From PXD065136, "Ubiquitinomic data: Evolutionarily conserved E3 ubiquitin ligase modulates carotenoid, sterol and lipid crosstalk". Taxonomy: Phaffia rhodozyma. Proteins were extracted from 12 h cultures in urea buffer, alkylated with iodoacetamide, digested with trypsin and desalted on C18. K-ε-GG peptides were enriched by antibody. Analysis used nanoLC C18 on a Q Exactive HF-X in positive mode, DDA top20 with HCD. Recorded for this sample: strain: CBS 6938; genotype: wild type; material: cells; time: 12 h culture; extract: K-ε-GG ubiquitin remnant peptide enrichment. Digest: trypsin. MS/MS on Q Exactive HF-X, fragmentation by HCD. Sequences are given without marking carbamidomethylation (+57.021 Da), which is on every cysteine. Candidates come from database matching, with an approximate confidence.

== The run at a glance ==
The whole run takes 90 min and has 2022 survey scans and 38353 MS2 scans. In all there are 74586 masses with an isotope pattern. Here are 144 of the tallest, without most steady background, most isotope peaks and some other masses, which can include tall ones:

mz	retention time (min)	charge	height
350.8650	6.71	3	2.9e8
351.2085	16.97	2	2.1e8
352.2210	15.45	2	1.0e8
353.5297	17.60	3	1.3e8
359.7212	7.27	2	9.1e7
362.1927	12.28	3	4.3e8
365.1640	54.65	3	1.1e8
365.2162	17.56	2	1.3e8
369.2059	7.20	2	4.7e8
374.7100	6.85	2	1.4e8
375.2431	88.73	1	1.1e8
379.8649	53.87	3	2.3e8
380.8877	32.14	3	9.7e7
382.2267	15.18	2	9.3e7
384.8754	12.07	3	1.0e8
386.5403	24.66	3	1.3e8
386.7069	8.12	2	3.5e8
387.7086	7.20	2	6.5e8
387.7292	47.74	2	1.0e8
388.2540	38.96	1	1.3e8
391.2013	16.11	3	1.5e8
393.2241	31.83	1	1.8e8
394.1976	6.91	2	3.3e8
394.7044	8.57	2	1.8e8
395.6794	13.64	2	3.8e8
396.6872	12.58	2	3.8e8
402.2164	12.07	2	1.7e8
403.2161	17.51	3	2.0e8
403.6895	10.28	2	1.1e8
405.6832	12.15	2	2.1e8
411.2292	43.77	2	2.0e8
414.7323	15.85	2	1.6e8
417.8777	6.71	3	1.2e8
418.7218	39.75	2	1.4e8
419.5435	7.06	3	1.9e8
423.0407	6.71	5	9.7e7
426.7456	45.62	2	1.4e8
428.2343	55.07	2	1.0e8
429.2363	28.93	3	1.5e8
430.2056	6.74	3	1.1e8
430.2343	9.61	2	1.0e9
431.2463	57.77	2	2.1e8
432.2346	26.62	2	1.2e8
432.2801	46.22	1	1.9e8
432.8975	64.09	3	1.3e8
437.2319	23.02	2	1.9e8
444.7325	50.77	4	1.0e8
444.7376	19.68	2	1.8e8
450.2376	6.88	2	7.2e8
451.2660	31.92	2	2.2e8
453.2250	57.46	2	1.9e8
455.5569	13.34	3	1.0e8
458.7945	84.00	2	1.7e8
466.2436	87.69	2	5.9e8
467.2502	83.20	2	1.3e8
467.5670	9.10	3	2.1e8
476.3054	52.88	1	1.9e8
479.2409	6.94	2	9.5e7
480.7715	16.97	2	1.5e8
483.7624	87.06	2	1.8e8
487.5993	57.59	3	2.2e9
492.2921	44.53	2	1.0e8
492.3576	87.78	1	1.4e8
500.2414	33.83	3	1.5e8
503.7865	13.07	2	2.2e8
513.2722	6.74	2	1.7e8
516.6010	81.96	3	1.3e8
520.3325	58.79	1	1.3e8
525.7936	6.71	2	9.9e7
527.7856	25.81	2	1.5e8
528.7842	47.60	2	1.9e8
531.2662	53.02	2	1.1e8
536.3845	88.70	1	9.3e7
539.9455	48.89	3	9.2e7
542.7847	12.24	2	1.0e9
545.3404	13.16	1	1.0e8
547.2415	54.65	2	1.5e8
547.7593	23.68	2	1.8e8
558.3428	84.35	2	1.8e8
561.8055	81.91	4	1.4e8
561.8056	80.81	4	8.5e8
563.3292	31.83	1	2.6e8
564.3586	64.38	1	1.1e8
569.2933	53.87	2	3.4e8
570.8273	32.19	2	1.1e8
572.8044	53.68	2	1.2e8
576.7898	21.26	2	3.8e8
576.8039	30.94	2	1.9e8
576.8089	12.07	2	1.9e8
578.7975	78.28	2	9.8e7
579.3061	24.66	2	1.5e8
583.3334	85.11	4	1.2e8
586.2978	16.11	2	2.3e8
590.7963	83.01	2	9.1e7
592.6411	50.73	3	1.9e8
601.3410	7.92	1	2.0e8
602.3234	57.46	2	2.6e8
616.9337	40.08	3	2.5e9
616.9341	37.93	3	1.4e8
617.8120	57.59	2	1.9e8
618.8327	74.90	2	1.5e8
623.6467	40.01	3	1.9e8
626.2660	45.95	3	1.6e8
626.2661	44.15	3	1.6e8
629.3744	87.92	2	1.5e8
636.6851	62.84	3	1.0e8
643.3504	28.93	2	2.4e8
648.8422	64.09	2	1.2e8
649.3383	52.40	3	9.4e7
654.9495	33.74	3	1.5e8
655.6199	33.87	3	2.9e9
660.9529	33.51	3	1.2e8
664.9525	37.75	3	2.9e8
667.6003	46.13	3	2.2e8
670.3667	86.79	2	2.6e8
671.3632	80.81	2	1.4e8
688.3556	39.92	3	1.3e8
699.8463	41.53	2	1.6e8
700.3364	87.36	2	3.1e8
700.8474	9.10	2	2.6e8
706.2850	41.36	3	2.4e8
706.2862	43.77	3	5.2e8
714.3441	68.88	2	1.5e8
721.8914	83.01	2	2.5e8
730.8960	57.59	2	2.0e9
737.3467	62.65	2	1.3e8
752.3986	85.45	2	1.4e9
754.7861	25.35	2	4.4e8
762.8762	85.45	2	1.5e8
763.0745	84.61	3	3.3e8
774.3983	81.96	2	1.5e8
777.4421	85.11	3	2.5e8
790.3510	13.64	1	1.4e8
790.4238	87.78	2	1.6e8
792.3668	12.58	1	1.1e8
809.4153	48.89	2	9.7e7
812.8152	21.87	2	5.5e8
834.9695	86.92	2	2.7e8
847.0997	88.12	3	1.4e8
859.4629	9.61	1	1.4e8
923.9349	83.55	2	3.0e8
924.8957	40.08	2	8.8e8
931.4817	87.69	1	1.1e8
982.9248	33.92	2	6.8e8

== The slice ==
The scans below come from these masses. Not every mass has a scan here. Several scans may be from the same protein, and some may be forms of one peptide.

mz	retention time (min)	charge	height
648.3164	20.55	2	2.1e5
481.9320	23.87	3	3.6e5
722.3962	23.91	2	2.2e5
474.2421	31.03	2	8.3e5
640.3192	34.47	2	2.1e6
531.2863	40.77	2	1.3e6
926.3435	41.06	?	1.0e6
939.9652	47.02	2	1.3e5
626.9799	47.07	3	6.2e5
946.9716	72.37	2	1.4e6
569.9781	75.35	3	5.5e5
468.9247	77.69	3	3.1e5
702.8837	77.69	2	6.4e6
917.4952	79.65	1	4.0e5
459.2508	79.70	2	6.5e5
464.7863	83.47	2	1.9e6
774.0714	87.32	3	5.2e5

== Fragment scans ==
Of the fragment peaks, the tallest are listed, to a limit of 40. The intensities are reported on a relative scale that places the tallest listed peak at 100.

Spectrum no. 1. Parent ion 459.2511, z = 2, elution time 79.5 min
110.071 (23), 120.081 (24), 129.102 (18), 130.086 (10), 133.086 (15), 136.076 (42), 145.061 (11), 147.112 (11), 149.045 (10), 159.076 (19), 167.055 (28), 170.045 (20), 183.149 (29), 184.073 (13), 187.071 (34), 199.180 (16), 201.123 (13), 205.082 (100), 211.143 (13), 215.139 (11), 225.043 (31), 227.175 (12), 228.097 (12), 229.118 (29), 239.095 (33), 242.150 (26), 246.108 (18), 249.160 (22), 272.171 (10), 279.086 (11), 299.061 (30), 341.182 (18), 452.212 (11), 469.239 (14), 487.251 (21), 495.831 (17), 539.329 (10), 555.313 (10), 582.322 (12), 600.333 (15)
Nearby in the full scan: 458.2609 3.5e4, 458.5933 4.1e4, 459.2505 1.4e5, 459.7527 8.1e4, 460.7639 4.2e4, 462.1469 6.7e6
First choice: TGSLQLLDA
Estimated probability: 0.99
Source protein: Elongation factor 3 (A0A0F7SH72, Phaffia rhodozyma)
Explained peaks: 159.076 b2 | 187.071 y2-H2O | 205.082 y2 | 228.097 b3-H2O | 246.108 b3 | 341.182 b4-H2O | 469.239 b5-H2O | 487.251 b5 | 582.322 b6-H2O | 600.333 b6

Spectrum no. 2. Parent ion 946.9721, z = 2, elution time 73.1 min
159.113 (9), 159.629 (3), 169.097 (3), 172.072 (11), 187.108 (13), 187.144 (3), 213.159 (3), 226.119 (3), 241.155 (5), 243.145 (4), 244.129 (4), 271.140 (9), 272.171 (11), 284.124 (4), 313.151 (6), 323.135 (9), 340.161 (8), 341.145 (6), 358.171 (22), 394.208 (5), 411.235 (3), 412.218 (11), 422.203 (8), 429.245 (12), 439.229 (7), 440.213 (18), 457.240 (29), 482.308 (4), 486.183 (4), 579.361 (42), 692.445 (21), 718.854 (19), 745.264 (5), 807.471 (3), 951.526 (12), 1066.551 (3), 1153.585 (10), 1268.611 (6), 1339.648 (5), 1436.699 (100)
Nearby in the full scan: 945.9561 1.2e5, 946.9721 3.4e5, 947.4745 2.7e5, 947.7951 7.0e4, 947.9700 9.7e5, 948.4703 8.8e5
First choice: SVGNVPADSDGSDLPPLPR
Estimated probability: 0.99
Source protein: Elongation factor 3 (A0A0F7SH72, Phaffia rhodozyma)
Explained peaks: 159.113 a2 | 169.097 b2-H2O | 172.072 GN internal | 187.108 b2 | 226.119 b3-H2O | 244.129 b3 | 271.140 VGN internal | 272.171 y2 | 284.124 PAD internal | 340.161 b4-H2O | 341.145 b4-NH3 | 358.171 b4 | 429.245 a5 | 439.229 b5-H2O | 440.213 b5-NH3 | 457.240 b5 | 482.308 y4 | 486.183 PADSD internal | 579.361 y5 | 692.445 y6 | 718.854 y14++ | 807.471 y7 | 951.526 y9 | 1066.551 y10 | 1153.585 y11 | 1268.611 y12 | 1339.648 y13 | 1436.699 y14

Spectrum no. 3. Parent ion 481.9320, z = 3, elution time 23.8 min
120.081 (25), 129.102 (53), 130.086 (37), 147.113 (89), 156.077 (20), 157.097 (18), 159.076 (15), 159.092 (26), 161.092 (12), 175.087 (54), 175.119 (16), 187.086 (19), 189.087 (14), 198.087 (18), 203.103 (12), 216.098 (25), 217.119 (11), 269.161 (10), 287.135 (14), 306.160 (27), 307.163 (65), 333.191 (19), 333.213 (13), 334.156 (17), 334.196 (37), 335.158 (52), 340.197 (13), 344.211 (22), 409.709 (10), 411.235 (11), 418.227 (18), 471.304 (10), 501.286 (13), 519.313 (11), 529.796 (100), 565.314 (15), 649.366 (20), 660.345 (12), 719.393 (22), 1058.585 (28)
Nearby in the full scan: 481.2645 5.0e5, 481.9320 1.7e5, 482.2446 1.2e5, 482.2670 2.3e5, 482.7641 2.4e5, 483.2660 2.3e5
First choice: VGSAAPK(gg)AESVSVK
Estimated probability: 0.99
Source protein: Elongation factor 3 (A0A0F7SH72, Phaffia rhodozyma)
Explained peaks: 129.102 a2 | 130.086 y1-NH3 | 147.113 y1 | 157.097 b2 | 198.087 GSA-H2O internal | 216.098 GSA internal | 287.135 GSAA internal | 333.213 y3 | 411.235 APK(gg) internal | 519.313 y5 | 529.796 y9++ | 565.314 y10++ | 719.393 y7 | 1058.585 y9

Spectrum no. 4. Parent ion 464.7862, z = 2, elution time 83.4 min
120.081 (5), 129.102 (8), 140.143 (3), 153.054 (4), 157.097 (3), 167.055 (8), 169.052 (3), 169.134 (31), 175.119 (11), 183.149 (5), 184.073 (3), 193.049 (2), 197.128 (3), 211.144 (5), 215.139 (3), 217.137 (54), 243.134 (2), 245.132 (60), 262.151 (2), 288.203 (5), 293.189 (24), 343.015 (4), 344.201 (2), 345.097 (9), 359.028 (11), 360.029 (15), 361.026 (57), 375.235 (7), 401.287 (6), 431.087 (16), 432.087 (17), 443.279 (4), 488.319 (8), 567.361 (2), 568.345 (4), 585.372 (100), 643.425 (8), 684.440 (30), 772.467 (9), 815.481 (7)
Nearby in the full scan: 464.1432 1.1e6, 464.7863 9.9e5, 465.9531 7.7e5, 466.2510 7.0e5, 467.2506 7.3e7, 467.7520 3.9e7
First choice: LMVPLLSR
Estimated probability: 0.99
Source protein: Elongation factor 3 (A0A0F7SH72, Phaffia rhodozyma)
Explained peaks: 169.134 VP-CO internal | 175.119 y1 | 183.149 PL-CO internal | 197.128 VP internal | 211.144 PL internal | 217.137 a2 | 245.132 b2 | 262.151 y2 | 293.189 y5++ | 344.201 b3 | 375.235 y3 | 488.319 y4 | 567.361 y5-H2O | 568.345 y5-NH3 | 585.372 y5 | 684.440 y6 | 815.481 y7

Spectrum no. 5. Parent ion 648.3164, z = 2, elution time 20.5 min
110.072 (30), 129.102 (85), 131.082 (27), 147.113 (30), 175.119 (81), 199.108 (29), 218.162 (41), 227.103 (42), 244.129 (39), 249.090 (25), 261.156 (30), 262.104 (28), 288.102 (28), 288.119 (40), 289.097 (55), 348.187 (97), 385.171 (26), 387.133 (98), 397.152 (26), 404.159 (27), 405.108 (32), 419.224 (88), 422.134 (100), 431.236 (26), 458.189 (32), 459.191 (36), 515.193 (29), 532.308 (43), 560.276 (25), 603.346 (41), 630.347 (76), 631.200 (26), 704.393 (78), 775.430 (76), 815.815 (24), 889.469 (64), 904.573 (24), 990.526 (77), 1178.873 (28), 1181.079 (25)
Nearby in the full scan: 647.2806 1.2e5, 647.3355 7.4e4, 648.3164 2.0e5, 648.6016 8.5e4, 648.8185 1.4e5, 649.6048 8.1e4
First choice: ASM(ox)TNATALASNK
Estimated probability: 0.99
Source protein: Elongation factor 3 (A0A0F7SH72, Phaffia rhodozyma)
Explained peaks: 129.102 y1-H2O | 131.082 a2 | 147.113 y1 | 244.129 y2-NH3 | 249.090 M(ox)T internal | 261.156 y2 | 288.102 b3-H2O | 348.187 y3 | 419.224 y4 | 532.308 y5 | 560.276 y11-H2O++ | 603.346 y6 | 704.393 y7 | 775.430 y8 | 889.469 y9 | 990.526 y10

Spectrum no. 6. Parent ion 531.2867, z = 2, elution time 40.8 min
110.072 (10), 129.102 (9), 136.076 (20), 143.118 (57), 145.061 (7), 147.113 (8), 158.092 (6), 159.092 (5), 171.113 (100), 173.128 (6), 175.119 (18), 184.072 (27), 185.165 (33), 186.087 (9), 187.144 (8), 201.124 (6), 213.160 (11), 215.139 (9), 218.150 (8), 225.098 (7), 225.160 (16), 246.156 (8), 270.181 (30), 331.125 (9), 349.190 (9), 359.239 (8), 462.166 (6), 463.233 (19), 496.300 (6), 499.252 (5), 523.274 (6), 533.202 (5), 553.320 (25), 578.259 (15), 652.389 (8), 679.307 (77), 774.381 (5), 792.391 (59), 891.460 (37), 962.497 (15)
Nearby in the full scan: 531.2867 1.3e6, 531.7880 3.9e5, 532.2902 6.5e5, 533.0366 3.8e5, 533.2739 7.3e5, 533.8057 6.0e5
First choice: VAVITDNMAK
Estimated probability: 0.99
Source protein: Elongation factor 3 (A0A0F7SH72, Phaffia rhodozyma)
Explained peaks: 129.102 y1-H2O | 143.118 a2 | 147.113 y1 | 171.113 b2 | 185.165 VI-CO internal | 187.144 IT-CO internal | 201.124 y2-NH3 | 213.160 VI internal | 215.139 IT internal | 218.150 y2 | 270.181 b3 | 331.125 TDN internal | 349.190 y3 | 462.166 TDNM internal | 463.233 y4 | 578.259 y5 | 679.307 y6 | 774.381 y7-H2O | 792.391 y7 | 891.460 y8 | 962.497 y9

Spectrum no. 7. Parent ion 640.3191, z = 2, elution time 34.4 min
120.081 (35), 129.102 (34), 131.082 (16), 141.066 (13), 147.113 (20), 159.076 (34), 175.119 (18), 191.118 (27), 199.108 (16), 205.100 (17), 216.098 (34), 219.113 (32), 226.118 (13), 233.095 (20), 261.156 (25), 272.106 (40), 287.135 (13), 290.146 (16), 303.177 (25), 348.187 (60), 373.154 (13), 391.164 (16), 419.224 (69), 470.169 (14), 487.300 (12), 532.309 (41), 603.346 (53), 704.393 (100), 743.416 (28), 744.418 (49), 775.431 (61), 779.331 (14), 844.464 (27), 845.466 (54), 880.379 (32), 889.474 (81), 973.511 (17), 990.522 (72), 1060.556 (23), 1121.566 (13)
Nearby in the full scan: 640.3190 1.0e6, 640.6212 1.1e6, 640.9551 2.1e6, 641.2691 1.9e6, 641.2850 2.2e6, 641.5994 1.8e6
Compared with scan 5, the neutral mass is about 15.99 Da lighter. Recurring here: that scan's y3, y4, y5, y6, y7, y8, y9 and y10.
First choice: ASMTNATALASNK
Estimated probability: 0.99
Source protein: Elongation factor 3 (A0A0F7SH72, Phaffia rhodozyma)
Explained peaks: 129.102 y1-H2O | 131.082 a2 | 141.066 b2-H2O | 147.113 y1 | 159.076 b2 | 205.100 MT-CO internal | 216.098 TN internal | 233.095 MT internal | 261.156 y2 | 272.106 b3-H2O | 287.135 TNA internal | 348.187 y3 | 373.154 b4-H2O | 391.164 b4 | 419.224 y4 | 532.309 y5 | 603.346 y6 | 704.393 y7 | 775.431 y8 | 889.474 y9 | 990.522 y10 | 1121.566 y11

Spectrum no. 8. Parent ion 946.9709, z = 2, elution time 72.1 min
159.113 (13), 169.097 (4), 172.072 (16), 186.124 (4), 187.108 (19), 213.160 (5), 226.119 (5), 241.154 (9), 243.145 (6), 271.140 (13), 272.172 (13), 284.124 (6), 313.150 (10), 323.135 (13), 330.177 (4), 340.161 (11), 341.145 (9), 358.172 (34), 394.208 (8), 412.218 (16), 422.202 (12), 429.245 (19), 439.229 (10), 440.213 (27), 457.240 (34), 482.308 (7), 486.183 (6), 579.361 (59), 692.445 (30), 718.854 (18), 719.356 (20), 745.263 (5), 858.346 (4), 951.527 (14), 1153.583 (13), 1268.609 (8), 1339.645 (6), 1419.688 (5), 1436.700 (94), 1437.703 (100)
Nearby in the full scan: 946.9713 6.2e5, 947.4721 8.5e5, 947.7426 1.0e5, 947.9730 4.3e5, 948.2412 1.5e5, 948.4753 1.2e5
Same precursor as scan 2. The peaks in common include that scan's y5, y6, y9, y11, y12, y13, y14 and y14++.
First choice: SVGNVPADSDGSDLPPLPR
Estimated probability: 0.99
Source protein: Elongation factor 3 (A0A0F7SH72, Phaffia rhodozyma)
Explained peaks: 159.113 a2 | 169.097 b2-H2O | 172.072 GN internal | 187.108 b2 | 226.119 b3-H2O | 271.140 VGN internal | 272.172 y2 | 284.124 PAD internal | 330.177 a4 | 340.161 b4-H2O | 341.145 b4-NH3 | 358.172 b4 | 429.245 a5 | 439.229 b5-H2O | 440.213 b5-NH3 | 457.240 b5 | 482.308 y4 | 486.183 PADSD internal | 579.361 y5 | 692.445 y6 | 718.854 y14++ | 719.356 y14++ M+1 | 951.527 y9 | 1153.583 y11 | 1268.609 y12 | 1339.645 y13 | 1436.700 y14 | 1437.703 y14 M+1

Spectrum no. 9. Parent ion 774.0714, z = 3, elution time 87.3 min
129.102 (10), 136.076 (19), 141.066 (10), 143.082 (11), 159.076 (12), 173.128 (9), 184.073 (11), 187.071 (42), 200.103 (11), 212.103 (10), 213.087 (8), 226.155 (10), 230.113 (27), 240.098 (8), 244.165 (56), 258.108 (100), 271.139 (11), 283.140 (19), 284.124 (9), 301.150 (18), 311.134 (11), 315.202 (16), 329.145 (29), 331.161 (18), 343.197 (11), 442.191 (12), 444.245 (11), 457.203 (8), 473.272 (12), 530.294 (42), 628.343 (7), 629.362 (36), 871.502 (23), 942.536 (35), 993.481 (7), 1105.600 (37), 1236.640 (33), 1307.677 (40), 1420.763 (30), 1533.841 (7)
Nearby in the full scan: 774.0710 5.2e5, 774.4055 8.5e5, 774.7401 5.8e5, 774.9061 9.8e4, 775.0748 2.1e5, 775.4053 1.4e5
First choice: ADAAQTSAAILAMYAK(gg)VGSAAPK
Estimated probability: 0.99
Source protein: Elongation factor 3 (A0A0F7SH72, Phaffia rhodozyma)
Explained peaks: 129.102 y1-H2O | 136.076 immonium Y | 143.082 AA internal | 159.076 a2 | 187.071 b2 | 200.103 AQ internal | 226.155 y2-H2O | 230.113 a3 | 240.098 b3-H2O | 244.165 y2 | 258.108 b3 | 271.139 AAQ internal | 301.150 a4 | 311.134 b4-H2O | 315.202 y3 | 329.145 b4 | 331.161 TSAA internal | 343.197 SAAI internal | 457.203 b5 | 473.272 y5 | 530.294 y6 | 629.362 y7 | 871.502 y8 | 942.536 y9 | 1105.600 y10 | 1236.640 y11 | 1307.677 y12 | 1420.763 y13 | 1533.841 y14

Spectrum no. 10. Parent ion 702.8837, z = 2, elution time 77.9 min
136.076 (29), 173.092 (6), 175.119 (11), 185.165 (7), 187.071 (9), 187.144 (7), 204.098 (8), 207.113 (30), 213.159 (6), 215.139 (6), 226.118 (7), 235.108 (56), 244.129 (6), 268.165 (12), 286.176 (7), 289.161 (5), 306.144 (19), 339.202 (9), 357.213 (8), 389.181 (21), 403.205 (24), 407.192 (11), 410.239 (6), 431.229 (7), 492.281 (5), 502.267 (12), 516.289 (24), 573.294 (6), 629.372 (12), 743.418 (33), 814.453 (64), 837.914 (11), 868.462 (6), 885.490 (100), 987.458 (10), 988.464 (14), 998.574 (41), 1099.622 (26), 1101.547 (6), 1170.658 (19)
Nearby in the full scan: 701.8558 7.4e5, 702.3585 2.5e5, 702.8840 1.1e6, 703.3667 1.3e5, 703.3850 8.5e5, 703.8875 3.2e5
First choice: YAATLAANLINNR
Estimated probability: 0.99
Source protein: Elongation factor 3 (A0A0F7SH72, Phaffia rhodozyma)
Explained peaks: 136.076 immonium Y | 173.092 AT internal | 175.119 y1 | 187.144 TL-CO internal | 207.113 a2 | 215.139 TL internal | 226.118 AAT-H2O internal | 235.108 b2 | 244.129 AAT internal | 268.165 ATL-H2O internal | 286.176 ATL internal | 289.161 y2 | 306.144 b3 | 357.213 AATL internal | 389.181 b4-H2O | 403.205 y3 | 407.192 b4 | 502.267 b5-H2O | 516.289 y4 | 629.372 y5 | 743.418 y6 | 814.453 y7 | 868.462 y8-NH3 | 885.490 y8 | 998.574 y9 | 1099.622 y10 | 1170.658 y11

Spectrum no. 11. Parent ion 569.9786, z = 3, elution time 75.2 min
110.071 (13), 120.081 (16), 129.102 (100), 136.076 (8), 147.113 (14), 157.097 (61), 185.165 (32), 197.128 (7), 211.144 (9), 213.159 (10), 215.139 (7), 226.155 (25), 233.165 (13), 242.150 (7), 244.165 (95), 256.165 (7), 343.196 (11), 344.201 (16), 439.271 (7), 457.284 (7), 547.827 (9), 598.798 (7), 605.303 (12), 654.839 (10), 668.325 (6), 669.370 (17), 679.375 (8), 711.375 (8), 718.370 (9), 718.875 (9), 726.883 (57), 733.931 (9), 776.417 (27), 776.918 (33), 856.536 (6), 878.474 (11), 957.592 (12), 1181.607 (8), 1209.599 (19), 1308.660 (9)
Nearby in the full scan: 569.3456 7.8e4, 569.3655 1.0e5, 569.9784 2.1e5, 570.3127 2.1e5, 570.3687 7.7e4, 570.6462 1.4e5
First choice: (carb)-LVDNEHTVRPFIPK
Estimated probability: 0.85
Lower-ranked matches: other (0.15)
Source protein: Elongation factor 3 (A0A0F7SH72, Phaffia rhodozyma)
Explained peaks: 110.071 immonium H | 120.081 immonium F | 129.102 a1 | 147.113 y1 | 157.097 b1 | 211.144 IP internal | 226.155 y2-H2O | 244.165 y2 | 256.165 b2 | 343.196 a3 | 547.827 y9++ | 669.370 y11++ | 718.370 y12-NH3++ | 718.875 y12-NH3++ M+1 | 726.883 y12++ | 776.417 y13++ | 776.918 y13++ M+1 | 856.536 y7 | 957.592 y8

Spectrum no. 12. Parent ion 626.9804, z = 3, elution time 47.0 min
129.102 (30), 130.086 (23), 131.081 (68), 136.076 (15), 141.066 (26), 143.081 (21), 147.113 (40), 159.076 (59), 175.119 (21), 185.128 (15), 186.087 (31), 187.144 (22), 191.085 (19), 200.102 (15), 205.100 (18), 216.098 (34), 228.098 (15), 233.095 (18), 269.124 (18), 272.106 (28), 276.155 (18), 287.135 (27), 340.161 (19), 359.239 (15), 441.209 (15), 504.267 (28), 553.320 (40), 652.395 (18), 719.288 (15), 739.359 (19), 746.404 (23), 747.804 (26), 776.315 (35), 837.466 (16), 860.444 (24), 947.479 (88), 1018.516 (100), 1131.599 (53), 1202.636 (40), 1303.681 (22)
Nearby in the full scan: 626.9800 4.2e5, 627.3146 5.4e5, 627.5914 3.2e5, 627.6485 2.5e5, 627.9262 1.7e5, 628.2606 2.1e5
Against scan 7, the neutral mass is about 599.30 Da heavier. The peaks in common include scan 7's b2 and y1. Shifted by that mass: that scan's y2 to 860.444 (y6 here), y3 to 947.479 (y7 here), y4 to 1018.516 (y8 here), y5 to 1131.599 (y9 here), y6 to 1202.636 (y10 here).
First choice: ASMTNATALASNK(gg)DIEK
Estimated probability: 0.99
Source protein: Elongation factor 3 (A0A0F7SH72, Phaffia rhodozyma)
Explained peaks: 129.102 y1-H2O | 130.086 y1-NH3 | 131.081 a2 | 141.066 b2-H2O | 147.113 y1 | 159.076 b2 | 185.128 AL internal | 186.087 NA internal | 205.100 MT-CO internal | 216.098 TN internal | 233.095 MT internal | 269.124 TNA-H2O internal | 272.106 b3-H2O | 276.155 y2 | 287.135 TNA internal | 504.267 y4 | 746.404 y5 | 860.444 y6 | 947.479 y7 | 1018.516 y8 | 1131.599 y9 | 1202.636 y10 | 1303.681 y11

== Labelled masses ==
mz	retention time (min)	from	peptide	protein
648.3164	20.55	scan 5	ASM(ox)TNATALASNK	Elongation factor 3 (A0A0F7SH72)
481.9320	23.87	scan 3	VGSAAPK(gg)AESVSVK	Elongation factor 3 (A0A0F7SH72)
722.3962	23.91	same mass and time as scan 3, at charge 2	VGSAAPK(gg)AESVSVK	Elongation factor 3 (A0A0F7SH72)
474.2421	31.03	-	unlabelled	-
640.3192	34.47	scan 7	ASMTNATALASNK	Elongation factor 3 (A0A0F7SH72)
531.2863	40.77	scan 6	VAVITDNMAK	Elongation factor 3 (A0A0F7SH72)
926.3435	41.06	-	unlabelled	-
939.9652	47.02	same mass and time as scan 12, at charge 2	ASMTNATALASNK(gg)DIEK	Elongation factor 3 (A0A0F7SH72)
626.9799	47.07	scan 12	ASMTNATALASNK(gg)DIEK	Elongation factor 3 (A0A0F7SH72)
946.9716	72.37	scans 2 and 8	SVGNVPADSDGSDLPPLPR	Elongation factor 3 (A0A0F7SH72)
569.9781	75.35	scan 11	(carb)-LVDNEHTVRPFIPK	Elongation factor 3 (A0A0F7SH72)
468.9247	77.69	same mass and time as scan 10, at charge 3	YAATLAANLINNR	Elongation factor 3 (A0A0F7SH72)
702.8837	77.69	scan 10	YAATLAANLINNR	Elongation factor 3 (A0A0F7SH72)
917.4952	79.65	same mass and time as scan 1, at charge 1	TGSLQLLDA	Elongation factor 3 (A0A0F7SH72)
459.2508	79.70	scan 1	TGSLQLLDA	Elongation factor 3 (A0A0F7SH72)
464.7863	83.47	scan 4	LMVPLLSR	Elongation factor 3 (A0A0F7SH72)
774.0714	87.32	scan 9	ADAAQTSAAILAMYAK(gg)VGSAAPK	Elongation factor 3 (A0A0F7SH72)

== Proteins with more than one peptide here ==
- Scans 1, 2, 3, 4, 5, 6, 7, 8, 9, 10, 11 and 12: 10 peptides of Elongation factor 3 (A0A0F7SH72, Phaffia rhodozyma). These scans cover residues 141-149, 186-202, 241-248, 261-284 and 314-375 of its 1040 residues.